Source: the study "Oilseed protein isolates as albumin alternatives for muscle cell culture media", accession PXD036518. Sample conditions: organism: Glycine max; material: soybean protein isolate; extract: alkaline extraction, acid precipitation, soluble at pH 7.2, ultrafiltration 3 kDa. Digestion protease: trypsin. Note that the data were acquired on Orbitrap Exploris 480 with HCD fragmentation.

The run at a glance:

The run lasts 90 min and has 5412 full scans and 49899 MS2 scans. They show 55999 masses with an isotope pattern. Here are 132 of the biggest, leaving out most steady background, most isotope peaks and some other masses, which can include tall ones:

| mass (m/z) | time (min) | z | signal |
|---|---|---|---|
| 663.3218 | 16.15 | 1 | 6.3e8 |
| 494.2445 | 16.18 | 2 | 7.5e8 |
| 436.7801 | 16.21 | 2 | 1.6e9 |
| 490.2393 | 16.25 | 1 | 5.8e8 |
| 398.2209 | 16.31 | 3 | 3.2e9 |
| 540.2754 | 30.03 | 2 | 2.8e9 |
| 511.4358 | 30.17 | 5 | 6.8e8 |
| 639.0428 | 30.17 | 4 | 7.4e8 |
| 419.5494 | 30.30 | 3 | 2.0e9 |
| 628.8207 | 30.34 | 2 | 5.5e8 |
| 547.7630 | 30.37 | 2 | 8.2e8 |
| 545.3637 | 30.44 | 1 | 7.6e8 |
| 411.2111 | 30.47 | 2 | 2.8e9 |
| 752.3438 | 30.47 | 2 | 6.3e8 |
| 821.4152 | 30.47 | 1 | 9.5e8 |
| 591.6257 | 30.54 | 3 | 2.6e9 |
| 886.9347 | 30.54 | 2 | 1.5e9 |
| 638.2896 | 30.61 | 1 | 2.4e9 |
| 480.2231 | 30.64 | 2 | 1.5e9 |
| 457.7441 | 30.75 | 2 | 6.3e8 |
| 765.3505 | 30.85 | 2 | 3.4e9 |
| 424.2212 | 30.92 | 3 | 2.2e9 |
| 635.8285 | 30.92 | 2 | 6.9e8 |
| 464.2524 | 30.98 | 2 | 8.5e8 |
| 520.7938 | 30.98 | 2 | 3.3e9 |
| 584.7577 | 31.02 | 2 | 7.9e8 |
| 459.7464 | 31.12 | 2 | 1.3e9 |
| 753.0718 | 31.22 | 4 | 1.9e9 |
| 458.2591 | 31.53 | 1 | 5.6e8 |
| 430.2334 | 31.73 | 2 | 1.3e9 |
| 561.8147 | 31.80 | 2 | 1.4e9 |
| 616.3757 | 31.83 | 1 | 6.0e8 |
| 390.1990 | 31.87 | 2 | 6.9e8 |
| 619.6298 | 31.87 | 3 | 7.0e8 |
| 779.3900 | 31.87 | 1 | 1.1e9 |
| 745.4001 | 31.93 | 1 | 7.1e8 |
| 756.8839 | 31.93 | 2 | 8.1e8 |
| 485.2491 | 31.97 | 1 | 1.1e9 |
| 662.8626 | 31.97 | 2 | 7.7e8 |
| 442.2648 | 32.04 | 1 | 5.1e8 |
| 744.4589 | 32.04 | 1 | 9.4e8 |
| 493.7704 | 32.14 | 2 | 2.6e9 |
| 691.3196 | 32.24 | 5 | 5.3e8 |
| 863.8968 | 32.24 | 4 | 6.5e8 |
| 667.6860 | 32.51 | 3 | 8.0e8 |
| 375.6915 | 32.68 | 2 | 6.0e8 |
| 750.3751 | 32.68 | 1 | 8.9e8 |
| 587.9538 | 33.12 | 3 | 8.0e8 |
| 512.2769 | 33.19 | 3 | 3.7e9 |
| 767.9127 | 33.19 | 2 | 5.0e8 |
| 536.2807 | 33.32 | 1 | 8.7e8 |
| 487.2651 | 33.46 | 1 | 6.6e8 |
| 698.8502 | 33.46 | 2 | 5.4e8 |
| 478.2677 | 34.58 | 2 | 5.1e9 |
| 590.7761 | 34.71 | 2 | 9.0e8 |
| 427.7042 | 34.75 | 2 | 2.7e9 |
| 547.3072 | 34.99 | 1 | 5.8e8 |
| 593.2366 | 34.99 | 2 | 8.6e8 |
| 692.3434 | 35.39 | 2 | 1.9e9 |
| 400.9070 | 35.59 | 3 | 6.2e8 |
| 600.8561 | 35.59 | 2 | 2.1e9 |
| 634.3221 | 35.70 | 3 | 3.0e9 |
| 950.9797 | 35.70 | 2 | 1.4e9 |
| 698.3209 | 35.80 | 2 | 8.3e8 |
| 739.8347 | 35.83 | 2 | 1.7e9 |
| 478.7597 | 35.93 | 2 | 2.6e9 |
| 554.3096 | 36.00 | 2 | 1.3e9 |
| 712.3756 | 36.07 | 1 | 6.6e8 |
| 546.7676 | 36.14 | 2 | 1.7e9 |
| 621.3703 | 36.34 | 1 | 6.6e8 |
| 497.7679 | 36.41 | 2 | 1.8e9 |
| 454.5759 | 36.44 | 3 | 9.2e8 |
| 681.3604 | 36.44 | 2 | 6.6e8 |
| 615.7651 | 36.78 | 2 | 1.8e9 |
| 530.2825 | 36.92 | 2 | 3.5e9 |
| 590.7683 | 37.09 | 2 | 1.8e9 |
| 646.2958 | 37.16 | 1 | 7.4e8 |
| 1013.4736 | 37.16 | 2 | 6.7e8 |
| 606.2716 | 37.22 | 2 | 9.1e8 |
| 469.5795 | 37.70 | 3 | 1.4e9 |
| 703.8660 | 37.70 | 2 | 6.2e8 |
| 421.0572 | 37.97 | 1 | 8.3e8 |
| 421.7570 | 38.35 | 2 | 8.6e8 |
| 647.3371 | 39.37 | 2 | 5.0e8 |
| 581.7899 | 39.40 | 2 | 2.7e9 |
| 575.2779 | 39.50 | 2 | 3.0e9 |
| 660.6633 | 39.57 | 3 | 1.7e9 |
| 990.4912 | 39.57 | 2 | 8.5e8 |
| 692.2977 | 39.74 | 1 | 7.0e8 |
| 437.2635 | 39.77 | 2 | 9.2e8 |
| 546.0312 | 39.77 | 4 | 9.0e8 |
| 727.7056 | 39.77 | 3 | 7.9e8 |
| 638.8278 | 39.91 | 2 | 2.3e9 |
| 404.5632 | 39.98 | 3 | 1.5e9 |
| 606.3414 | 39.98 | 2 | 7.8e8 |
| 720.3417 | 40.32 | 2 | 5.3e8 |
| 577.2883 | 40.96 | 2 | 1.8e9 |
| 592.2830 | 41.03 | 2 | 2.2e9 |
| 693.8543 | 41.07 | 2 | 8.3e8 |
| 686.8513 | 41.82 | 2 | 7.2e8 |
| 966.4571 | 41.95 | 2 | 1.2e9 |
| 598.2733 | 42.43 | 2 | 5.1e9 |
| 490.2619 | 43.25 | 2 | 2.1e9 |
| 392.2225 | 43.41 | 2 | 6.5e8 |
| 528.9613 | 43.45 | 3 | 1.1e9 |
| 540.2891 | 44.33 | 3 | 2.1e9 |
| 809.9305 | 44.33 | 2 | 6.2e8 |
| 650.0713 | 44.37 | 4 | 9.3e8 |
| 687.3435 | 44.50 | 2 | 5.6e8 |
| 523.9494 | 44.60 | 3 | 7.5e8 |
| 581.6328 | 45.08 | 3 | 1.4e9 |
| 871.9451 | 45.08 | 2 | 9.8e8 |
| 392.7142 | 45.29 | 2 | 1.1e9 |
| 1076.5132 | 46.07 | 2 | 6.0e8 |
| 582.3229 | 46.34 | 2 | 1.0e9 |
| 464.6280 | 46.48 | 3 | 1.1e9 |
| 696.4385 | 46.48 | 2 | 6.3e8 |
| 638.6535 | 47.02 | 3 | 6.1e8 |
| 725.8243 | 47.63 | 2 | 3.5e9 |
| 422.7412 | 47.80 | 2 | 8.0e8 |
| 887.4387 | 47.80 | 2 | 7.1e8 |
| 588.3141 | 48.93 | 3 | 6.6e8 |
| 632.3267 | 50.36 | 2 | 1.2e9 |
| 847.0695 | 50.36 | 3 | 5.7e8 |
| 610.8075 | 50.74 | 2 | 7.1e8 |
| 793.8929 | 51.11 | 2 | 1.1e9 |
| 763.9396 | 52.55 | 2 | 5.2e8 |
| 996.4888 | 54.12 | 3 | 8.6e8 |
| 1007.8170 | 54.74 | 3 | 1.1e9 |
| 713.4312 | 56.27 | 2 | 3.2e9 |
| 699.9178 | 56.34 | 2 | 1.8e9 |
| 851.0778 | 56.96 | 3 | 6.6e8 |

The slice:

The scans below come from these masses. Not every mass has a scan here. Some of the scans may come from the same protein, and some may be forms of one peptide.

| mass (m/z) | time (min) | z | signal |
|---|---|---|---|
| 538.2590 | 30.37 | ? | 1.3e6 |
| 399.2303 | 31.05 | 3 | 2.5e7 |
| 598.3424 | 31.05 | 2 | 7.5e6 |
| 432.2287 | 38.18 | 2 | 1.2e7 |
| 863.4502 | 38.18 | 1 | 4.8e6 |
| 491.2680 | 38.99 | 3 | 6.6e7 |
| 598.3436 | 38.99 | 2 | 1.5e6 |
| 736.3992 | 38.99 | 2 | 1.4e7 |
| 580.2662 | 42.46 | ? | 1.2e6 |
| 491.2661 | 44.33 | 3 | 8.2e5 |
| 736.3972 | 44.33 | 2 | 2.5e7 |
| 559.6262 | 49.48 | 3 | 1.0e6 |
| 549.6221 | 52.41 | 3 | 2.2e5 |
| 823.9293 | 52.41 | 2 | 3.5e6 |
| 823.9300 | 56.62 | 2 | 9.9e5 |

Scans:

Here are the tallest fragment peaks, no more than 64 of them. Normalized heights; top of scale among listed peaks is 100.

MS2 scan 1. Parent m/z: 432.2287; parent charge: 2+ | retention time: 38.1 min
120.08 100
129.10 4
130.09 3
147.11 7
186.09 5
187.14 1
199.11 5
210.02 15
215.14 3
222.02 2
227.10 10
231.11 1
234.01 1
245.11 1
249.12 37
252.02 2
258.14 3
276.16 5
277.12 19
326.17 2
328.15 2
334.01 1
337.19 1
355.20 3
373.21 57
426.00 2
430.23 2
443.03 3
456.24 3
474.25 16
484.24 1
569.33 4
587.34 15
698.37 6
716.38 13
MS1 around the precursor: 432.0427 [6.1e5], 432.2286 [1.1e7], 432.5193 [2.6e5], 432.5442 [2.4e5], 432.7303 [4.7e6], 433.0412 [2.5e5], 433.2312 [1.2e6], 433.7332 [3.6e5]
Shortlist:
#1 FEITPEK - 99%
From: Beta-conglycinin alpha subunit 1 (CG-3, P0DO16) (or a close relative)
Ions assigned: y1 147.11, y2 276.16, y3 373.21, y4 474.25, y5 587.34, y6 716.38, b2 277.12, y1-H2O 129.10, y1-NH3 130.09, y2-H2O 258.14, y3-H2O 355.20, y4-H2O 456.24, y5-H2O 569.33, y6-H2O 698.37, a2 249.12, int. IT-CO 187.14, int. TP 199.11, int. IT 215.14, int. PE 227.10, int. TPE 328.15, immonium F 120.08

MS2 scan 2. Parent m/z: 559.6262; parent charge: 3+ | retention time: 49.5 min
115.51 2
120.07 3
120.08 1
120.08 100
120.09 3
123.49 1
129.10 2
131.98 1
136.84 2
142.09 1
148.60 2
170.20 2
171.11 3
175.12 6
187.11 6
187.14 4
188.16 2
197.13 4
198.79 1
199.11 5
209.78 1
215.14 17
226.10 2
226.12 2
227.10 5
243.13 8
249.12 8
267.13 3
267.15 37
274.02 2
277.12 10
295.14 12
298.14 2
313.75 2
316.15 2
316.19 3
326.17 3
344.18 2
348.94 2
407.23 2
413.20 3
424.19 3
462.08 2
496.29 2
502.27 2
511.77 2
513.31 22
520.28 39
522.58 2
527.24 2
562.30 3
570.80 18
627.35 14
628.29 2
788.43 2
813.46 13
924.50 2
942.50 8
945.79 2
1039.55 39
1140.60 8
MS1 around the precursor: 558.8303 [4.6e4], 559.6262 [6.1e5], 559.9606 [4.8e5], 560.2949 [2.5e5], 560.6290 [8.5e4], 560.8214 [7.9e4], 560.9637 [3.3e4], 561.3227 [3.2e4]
Shortlist:
#1 FFEITPEK[Carboxymethyl]NPQLR - 75%
#2 other - 25%
From: Beta-conglycinin alpha subunit 1 (CG-3, P0DO16) (or a close relative), if the peptide is right
Ions assigned: y1 175.12, y4 513.31, y5 627.35, y6 813.46, y6++ 407.23, y7 942.50, y8 1039.55, y8++ 520.28, y9 1140.60, y9++ 570.80, b2 295.14, b3 424.19, y4-NH3 496.29, y7-H2O 924.50, y8-NH3++ 511.77, a2 267.15, int. TP-CO 171.11, int. IT-CO 187.14, int. IT-H2O 197.13, int. TP 199.11, int. IT 215.14, int. PQ 226.12, int. PE 227.10, int. EI 243.13, int. FE-CO 249.12, int. FE 277.12, int. EK[Carboxymethyl]-H2O 298.14, int. EK[Carboxymethyl] 316.15, int. EIT-H2O 326.17, int. EIT 344.18, int. PEK[Carboxymethyl] 413.20, int. PEK[Carboxymethyl]N 527.24, immonium F 120.08

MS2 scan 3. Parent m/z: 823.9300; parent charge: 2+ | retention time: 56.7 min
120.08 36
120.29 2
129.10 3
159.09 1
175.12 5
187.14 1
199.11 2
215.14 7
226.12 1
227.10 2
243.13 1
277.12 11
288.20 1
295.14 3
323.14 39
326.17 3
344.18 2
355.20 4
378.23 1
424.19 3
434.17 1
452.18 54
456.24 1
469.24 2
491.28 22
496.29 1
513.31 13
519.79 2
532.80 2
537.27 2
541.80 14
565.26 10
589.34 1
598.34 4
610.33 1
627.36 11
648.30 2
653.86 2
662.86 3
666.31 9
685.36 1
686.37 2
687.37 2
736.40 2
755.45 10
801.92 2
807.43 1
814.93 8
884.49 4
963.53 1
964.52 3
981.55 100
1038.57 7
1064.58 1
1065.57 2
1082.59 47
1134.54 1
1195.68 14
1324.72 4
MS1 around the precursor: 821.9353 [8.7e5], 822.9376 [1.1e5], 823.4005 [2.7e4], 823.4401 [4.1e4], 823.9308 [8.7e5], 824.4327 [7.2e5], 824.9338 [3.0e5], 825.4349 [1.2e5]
Shortlist:
#1 [Formyl]-FFEITPEKNPQLR - 85%
#2 other - 15%
From: Beta-conglycinin alpha subunit 1 (CG-3, P0DO16) (or a close relative)
Ions assigned: y1 175.12, y2 288.20, y4 513.31, y5 627.36, y6 755.45, y6++ 378.23, y7 884.49, y8 981.55, y8++ 491.28, y9 1082.59, y9++ 541.80, y10 1195.68, y10++ 598.34, y11 1324.72, y11++ 662.86, y12++ 736.40, b2 323.14, b3 452.18, b4 565.26, b5 666.31, b9 1134.54, y4-NH3 496.29, y5-NH3 610.33, y8-H2O 963.53, y8-NH3 964.52, y9-H2O 1064.58, y9-NH3 1065.57, y9-H2O++ 532.80, y10-H2O++ 589.34, y11-H2O++ 653.86, b3-H2O 434.17, b5-H2O 648.30, a2 295.14, a3 424.19, a4 537.27, precursor-H2O++ 814.93, int. IT-CO 187.14, int. TP 199.11, int. IT 215.14, int. PQ 226.12, int. PE 227.10, int. EI 243.13, int. FE 277.12, int. EIT-H2O 326.17, int. EIT 344.18, int. PEK 355.20, int. TPEK 456.24, int. PEKN 469.24, immonium F 120.08

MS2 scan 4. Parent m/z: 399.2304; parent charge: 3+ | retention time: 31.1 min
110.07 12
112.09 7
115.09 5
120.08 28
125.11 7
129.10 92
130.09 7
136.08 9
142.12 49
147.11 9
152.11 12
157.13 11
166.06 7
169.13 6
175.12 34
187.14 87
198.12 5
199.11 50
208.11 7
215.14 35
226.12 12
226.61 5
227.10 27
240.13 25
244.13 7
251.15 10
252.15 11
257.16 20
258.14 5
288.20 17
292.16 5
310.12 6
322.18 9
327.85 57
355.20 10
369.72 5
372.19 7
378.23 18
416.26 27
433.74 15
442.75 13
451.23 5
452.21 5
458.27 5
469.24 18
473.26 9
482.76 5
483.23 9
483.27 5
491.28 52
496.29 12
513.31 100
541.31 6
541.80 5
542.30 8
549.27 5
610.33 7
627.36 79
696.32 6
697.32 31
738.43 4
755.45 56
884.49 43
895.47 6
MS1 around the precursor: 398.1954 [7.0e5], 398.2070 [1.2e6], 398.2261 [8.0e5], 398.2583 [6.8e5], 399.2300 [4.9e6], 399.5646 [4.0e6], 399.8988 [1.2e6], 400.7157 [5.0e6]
Compared with scan 3, the neutral mass is about 451.18 Da lighter. Shared peaks include scan 3's y2, y4, y5, y6, y6++, y7, y8++ and y9++. Moved by the same mass: that scan's b5 to 215.14 (b2 here).
Shortlist:
#1 ITPEKNPQLR - 99%
From: Beta-conglycinin alpha subunit 1 (CG-3, P0DO16) (or a close relative)
Ions assigned: y1 175.12, y2 288.20, y3 416.26, y4 513.31, y4++ 257.16, y5 627.36, y6 755.45, y6++ 378.23, y7 884.49, y7++ 442.75, y8++ 491.28, y8+++ 327.85, y9++ 541.80, b2 215.14, y4-NH3 496.29, y5-NH3 610.33, y6-NH3 738.43, y6-NH3++ 369.72, y7-H2O++ 433.74, y8-NH3++ 482.76, a2 187.14, int. PQ-CO 198.12, int. TP 199.11, int. PQ 226.12, int. PE 227.10, int. EK-H2O 240.13, int. EK 258.14, int. PEK 355.20, int. EKN 372.19, int. PEKN 469.24, immonium R-NH3 112.09, y8-NH3++ iso1 483.27

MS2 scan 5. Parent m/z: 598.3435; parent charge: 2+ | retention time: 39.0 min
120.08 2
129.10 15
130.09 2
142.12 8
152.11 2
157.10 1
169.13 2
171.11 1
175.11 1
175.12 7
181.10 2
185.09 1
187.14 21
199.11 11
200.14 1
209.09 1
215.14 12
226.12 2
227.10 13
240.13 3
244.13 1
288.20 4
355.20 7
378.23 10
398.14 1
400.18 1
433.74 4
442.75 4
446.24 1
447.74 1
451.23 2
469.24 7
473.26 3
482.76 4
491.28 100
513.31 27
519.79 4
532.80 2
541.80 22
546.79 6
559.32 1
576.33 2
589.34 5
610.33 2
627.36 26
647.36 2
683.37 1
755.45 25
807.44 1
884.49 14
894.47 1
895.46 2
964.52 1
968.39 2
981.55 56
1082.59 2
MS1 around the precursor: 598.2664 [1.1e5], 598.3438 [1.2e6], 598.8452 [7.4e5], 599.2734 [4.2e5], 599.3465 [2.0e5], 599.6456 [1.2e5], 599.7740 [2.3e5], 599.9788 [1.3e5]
The same neutral mass as scan 4, at another charge, but 8 min later. The peaks in common include that scan's y4, y5, y6, y6++, y7, y7++, y8++ and y9++.
Shortlist:
#1 ITPEKNPQLR - 99%
From: Beta-conglycinin alpha subunit 1 (CG-3, P0DO16) (or a close relative)
Ions assigned: y1 175.12, y2 288.20, y4 513.31, y5 627.36, y6 755.45, y6++ 378.23, y7 884.49, y7++ 442.75, y8 981.55, y8++ 491.28, y9 1082.59, y9++ 541.80, b2 215.14, b6 683.37, y5-NH3 610.33, y7-H2O++ 433.74, y8-NH3 964.52, y8-NH3++ 482.76, y9-H2O++ 532.80, b8-NH3++ 446.24, a2 187.14, precursor-H2O++ 589.34, int. TP-CO 171.11, int. TP-H2O 181.10, int. TP 199.11, int. PE-H2O 209.09, int. PQ 226.12, int. PE 227.10, int. PEK 355.20, int. PEKN 469.24

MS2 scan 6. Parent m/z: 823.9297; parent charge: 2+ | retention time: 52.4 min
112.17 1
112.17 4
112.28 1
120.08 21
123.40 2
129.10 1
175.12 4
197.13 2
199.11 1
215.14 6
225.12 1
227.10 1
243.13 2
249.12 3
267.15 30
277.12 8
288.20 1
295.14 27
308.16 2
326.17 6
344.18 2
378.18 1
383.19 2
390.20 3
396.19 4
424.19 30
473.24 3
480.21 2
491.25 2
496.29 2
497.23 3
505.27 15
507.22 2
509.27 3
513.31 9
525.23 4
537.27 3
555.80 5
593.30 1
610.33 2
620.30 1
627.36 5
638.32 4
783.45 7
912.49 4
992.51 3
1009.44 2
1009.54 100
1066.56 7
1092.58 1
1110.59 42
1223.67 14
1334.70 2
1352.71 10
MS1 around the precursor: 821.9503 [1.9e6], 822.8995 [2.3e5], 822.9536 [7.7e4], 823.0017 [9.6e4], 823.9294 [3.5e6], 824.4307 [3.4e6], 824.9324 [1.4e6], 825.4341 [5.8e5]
The same precursor as scan 3, but 4 min earlier. A modification may sit on another residue here, which would move the fragments between the two sites. The peaks in common include that scan's y1, y2, y4 and y5.
Shortlist:
#1 FFEITPEK[Formyl]NPQLR - 90%
From: Beta-conglycinin alpha subunit 1 (CG-3, P0DO16) (or a close relative)
Ions assigned: y1 175.12, y2 288.20, y4 513.31, y5 627.36, y6 783.45, y7 912.49, y8 1009.54, y8++ 505.27, y9 1110.59, y9++ 555.80, y10 1223.67, y11 1352.71, b2 295.14, b3 424.19, b4 537.27, b5 638.32, y4-NH3 496.29, y5-NH3 610.33, y8-NH3 992.51, y9-H2O 1092.58, y11-H2O 1334.70, b5-H2O 620.30, a2 267.15, a3 396.19, a4 509.27, int. IT-H2O 197.13, int. TP 199.11, int. IT 215.14, int. EI-H2O 225.12, int. PE 227.10, int. EI 243.13, int. FE-CO 249.12, int. FE 277.12, int. PEK[Formyl] 383.19, int. FEI 390.20, int. FEIT 491.25, int. PEK[Formyl]N 497.23, immonium F 120.08

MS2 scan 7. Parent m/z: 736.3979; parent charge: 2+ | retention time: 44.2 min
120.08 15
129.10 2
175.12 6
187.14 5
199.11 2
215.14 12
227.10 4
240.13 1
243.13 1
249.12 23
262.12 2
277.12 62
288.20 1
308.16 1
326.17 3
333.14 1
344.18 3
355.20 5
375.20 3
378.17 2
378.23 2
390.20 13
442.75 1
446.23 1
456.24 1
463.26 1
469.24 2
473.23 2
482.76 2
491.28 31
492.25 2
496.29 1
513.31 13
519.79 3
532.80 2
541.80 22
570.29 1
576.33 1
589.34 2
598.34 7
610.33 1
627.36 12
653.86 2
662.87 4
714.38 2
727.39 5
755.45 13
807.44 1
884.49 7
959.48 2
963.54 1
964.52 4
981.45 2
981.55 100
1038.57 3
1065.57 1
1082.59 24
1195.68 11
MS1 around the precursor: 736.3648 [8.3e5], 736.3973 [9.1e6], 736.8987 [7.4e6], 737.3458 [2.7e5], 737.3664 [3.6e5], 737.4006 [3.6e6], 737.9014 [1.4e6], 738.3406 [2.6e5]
Compared with scan 5, this peptide measures about 276.11 Da heavier. Shared peaks include that scan's y6, y6++, y7, y7++, y8, y8++, y9 and y9++. Moved by the same mass: that scan's b6 to 959.48 (b8 here).
Shortlist:
#1 FEITPEKNPQLR - 99%
From: Beta-conglycinin alpha subunit 1 (CG-3, P0DO16) (or a close relative)
Ions assigned: y1 175.12, y2 288.20, y4 513.31, y5 627.36, y6 755.45, y6++ 378.23, y7 884.49, y7++ 442.75, y8 981.55, y8++ 491.28, y9 1082.59, y9++ 541.80, y10 1195.68, y10++ 598.34, y11++ 662.87, b2 277.12, b3 390.20, b8 959.48, y4-NH3 496.29, y5-NH3 610.33, y8-H2O 963.54, y8-NH3 964.52, y8-NH3++ 482.76, y9-NH3 1065.57, y9-H2O++ 532.80, y10-H2O++ 589.34, y11-H2O++ 653.86, b4-H2O 473.23, b5-H2O 570.29, a2 249.12, precursor-H2O++ 727.39, int. IT-CO 187.14, int. TP 199.11, int. IT 215.14, int. PE 227.10, int. EI 243.13, int. EIT-H2O 326.17, int. EIT 344.18, int. PEK 355.20, int. TPEK 456.24, int. PEKN 469.24, immonium F 120.08

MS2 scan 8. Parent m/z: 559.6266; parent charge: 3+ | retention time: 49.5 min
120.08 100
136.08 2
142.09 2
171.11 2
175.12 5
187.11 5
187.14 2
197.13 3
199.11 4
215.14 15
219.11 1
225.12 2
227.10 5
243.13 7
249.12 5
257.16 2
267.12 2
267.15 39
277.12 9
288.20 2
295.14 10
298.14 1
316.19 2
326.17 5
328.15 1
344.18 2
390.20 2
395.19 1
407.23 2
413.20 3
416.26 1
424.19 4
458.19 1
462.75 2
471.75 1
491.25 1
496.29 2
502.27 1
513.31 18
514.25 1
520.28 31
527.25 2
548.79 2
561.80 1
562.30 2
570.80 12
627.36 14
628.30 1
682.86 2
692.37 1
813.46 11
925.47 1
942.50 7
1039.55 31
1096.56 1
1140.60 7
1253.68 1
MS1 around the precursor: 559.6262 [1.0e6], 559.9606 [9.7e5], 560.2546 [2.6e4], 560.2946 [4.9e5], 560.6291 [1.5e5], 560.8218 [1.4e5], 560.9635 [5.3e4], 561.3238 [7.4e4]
Compared with scan 3, this peptide measures about 30.01 Da heavier. Shared peaks include that scan's y1, y2, y4 and y5.
Shortlist:
#1 FFEITPEK[Carboxymethyl]NPQLR - 75%
#2 other - 25%
From: Beta-conglycinin alpha subunit 1 (CG-3, P0DO16) (or a close relative), if the peptide is right
Ions assigned: y1 175.12, y2 288.20, y3 416.26, y4 513.31, y4++ 257.16, y5 627.36, y6 813.46, y6++ 407.23, y7 942.50, y7++ 471.75, y8 1039.55, y8++ 520.28, y9 1140.60, y9++ 570.80, y10 1253.68, b2 295.14, b3 424.19, y4-NH3 496.29, y7-NH3 925.47, y7-H2O++ 462.75, y9-H2O++ 561.80, y11-H2O++ 682.86, a2 267.15, int. TP-CO 171.11, int. IT-CO 187.14, int. IT-H2O 197.13, int. TP 199.11, int. IT 215.14, int. EI-H2O 225.12, int. PE 227.10, int. EI 243.13, int. FE-CO 249.12, int. FE 277.12, int. EIT-H2O 326.17, int. TPE 328.15, int. EIT 344.18, int. FEI 390.20, int. PEK[Carboxymethyl]-H2O 395.19, int. PEK[Carboxymethyl] 413.20, int. FEIT 491.25, int. TPEK[Carboxymethyl] 514.25, int. PEK[Carboxymethyl]N 527.25, immonium F 120.08, y9-H2O++ iso1 562.30

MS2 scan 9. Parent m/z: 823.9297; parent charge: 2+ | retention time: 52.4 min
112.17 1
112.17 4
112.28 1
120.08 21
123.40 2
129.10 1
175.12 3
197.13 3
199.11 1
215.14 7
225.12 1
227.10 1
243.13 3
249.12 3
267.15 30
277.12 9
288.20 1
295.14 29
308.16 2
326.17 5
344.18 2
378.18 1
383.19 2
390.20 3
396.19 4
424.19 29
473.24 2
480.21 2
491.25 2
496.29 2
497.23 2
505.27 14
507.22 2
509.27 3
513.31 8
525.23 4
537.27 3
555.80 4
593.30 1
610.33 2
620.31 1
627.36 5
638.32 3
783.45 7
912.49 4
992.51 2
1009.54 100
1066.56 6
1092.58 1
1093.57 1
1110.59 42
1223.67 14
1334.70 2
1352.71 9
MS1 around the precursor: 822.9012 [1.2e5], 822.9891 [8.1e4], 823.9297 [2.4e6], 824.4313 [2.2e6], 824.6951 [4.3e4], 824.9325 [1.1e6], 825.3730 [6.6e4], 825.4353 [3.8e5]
The same precursor as scan 6 and at about the same time. The peaks in common include scan 6's y6, y7, y8, y8++, y9, y9++, y10 and y11.
Shortlist:
#1 FFEITPEK[Formyl]NPQLR - 90%
From: Beta-conglycinin alpha subunit 1 (CG-3, P0DO16) (or a close relative)
Ions assigned: y1 175.12, y2 288.20, y4 513.31, y5 627.36, y6 783.45, y7 912.49, y8 1009.54, y8++ 505.27, y9 1110.59, y9++ 555.80, y10 1223.67, y11 1352.71, b2 295.14, b3 424.19, b4 537.27, b5 638.32, y4-NH3 496.29, y5-NH3 610.33, y8-NH3 992.51, y9-H2O 1092.58, y9-NH3 1093.57, y11-H2O 1334.70, b5-H2O 620.31, a2 267.15, a3 396.19, a4 509.27, int. IT-H2O 197.13, int. TP 199.11, int. IT 215.14, int. EI-H2O 225.12, int. PE 227.10, int. EI 243.13, int. FE-CO 249.12, int. FE 277.12, int. PEK[Formyl] 383.19, int. FEI 390.20, int. FEIT 491.25, int. PEK[Formyl]N 497.23, immonium F 120.08

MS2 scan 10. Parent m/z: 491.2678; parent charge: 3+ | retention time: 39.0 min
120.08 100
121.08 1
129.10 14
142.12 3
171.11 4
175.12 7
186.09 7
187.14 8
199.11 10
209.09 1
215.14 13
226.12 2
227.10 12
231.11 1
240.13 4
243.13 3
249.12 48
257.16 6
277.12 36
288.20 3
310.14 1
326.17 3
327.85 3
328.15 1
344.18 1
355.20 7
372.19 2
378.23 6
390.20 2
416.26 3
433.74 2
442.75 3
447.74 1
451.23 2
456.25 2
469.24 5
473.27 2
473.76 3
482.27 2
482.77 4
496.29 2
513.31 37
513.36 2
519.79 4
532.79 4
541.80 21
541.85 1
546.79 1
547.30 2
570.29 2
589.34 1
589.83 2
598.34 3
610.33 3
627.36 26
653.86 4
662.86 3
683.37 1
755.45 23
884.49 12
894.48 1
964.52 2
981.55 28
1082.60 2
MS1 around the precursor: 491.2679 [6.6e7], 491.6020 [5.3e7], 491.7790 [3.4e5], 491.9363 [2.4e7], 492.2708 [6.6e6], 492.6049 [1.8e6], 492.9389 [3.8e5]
The same neutral mass as scan 7, at another charge, but 5 min earlier. Recurring here: scan 7's y6++, y7, y7++, y8, y9, y9++, y10++ and y11++.
Shortlist:
#1 FEITPEKNPQLR - 99%
From: Beta-conglycinin alpha subunit 1 (CG-3, P0DO16) (or a close relative)
Ions assigned: y1 175.12, y2 288.20, y3 416.26, y4 513.31, y4++ 257.16, y5 627.36, y6 755.45, y6++ 378.23, y7 884.49, y7++ 442.75, y8 981.55, y9 1082.60, y9++ 541.80, y10++ 598.34, y11++ 662.86, b2 277.12, b3 390.20, y4-NH3 496.29, y5-NH3 610.33, y7-H2O++ 433.74, y8-NH3 964.52, y8-H2O++ 482.27, y8-NH3++ 482.77, y9-H2O++ 532.79, y10-H2O++ 589.34, y10-NH3++ 589.83, y11-H2O++ 653.86, b3-H2O 372.19, b5-H2O 570.29, a2 249.12, int. TP-CO 171.11, int. IT-CO 187.14, int. TP 199.11, int. PE-H2O 209.09, int. IT 215.14, int. PQ 226.12, int. PE 227.10, int. EI 243.13, int. TPE-H2O 310.14, int. EIT-H2O 326.17, int. TPE 328.15, int. EIT 344.18, int. PEK 355.20, int. TPEK 456.25, int. PEKN 469.24, immonium F 120.08

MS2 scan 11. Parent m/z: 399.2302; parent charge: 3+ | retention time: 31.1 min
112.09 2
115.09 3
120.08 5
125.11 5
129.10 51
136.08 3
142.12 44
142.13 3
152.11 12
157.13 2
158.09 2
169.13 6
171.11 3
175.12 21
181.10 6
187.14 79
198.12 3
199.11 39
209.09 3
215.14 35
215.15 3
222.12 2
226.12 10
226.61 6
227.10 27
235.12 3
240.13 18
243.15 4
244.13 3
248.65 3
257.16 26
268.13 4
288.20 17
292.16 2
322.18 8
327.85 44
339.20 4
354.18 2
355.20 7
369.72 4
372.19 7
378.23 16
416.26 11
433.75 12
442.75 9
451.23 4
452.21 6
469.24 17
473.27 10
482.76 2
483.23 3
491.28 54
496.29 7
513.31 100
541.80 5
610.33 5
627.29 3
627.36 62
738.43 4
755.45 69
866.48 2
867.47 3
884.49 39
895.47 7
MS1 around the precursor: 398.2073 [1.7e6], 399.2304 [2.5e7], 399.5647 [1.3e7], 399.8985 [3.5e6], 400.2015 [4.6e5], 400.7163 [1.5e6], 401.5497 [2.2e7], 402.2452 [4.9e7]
The same precursor as scan 4 and at about the same time. Shared peaks include scan 4's y5, y6, y6++, y7, y7++, y8++, y8+++ and y9++.
Shortlist:
#1 ITPEKNPQLR - 99%
From: Beta-conglycinin alpha subunit 1 (CG-3, P0DO16) (or a close relative)
Ions assigned: y1 175.12, y2 288.20, y3 416.26, y4 513.31, y4++ 257.16, y5 627.36, y6 755.45, y6++ 378.23, y7 884.49, y7++ 442.75, y8++ 491.28, y8+++ 327.85, y9++ 541.80, b2 215.14, y1-NH3 158.09, y4-NH3 496.29, y4-NH3++ 248.65, y5-NH3 610.33, y6-NH3 738.43, y6-NH3++ 369.72, y7-H2O 866.48, y7-NH3 867.47, y7-H2O++ 433.75, y8-NH3++ 482.76, a2 187.14, int. TP-CO 171.11, int. TP-H2O 181.10, int. PQ-CO 198.12, int. TP 199.11, int. PE-H2O 209.09, int. KN-CO 215.15, int. PQ 226.12, int. PE 227.10, int. KN 243.15, int. PQL 339.20, int. EKN-H2O 354.18, int. PEK 355.20, int. EKN 372.19, int. PEKN 469.24, immonium R-NH3 112.09

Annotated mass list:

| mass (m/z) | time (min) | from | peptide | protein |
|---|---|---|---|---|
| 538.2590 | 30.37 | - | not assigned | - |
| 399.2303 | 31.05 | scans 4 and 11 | ITPEKNPQLR | CG-3 (or a close relative) |
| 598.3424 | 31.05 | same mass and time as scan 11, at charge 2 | ITPEKNPQLR | CG-3 (or a close relative) |
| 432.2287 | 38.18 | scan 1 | FEITPEK | CG-3 (or a close relative) |
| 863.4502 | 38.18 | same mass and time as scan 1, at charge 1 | FEITPEK | CG-3 (or a close relative) |
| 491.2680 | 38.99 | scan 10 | FEITPEKNPQLR | CG-3 (or a close relative) |
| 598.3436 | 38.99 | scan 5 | ITPEKNPQLR | CG-3 (or a close relative) |
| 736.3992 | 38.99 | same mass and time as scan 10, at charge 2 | FEITPEKNPQLR | CG-3 (or a close relative) |
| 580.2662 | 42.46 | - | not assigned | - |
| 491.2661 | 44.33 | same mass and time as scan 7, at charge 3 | FEITPEKNPQLR | CG-3 (or a close relative) |
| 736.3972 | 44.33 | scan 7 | FEITPEKNPQLR | CG-3 (or a close relative) |
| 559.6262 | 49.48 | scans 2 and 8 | FFEITPEK[Carboxymethyl]NPQLR (uncertain) | CG-3 (or a close relative), if the peptide is right |
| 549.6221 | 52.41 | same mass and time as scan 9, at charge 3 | FFEITPEK[Formyl]NPQLR | CG-3 (or a close relative) |
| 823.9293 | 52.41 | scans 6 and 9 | FFEITPEK[Formyl]NPQLR | CG-3 (or a close relative) |
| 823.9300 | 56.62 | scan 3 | [Formyl]-FFEITPEKNPQLR | CG-3 (or a close relative) |

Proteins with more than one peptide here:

- Scans 1, 3, 4, 5, 6, 7, 9, 10 and 11: 4 peptides of Beta-conglycinin alpha subunit 1 (CG-3, P0DO16). These scans cover residues 422-434 of its 605 residues. Each could also come from a close relative. Scans 2 and 8 may belong here too.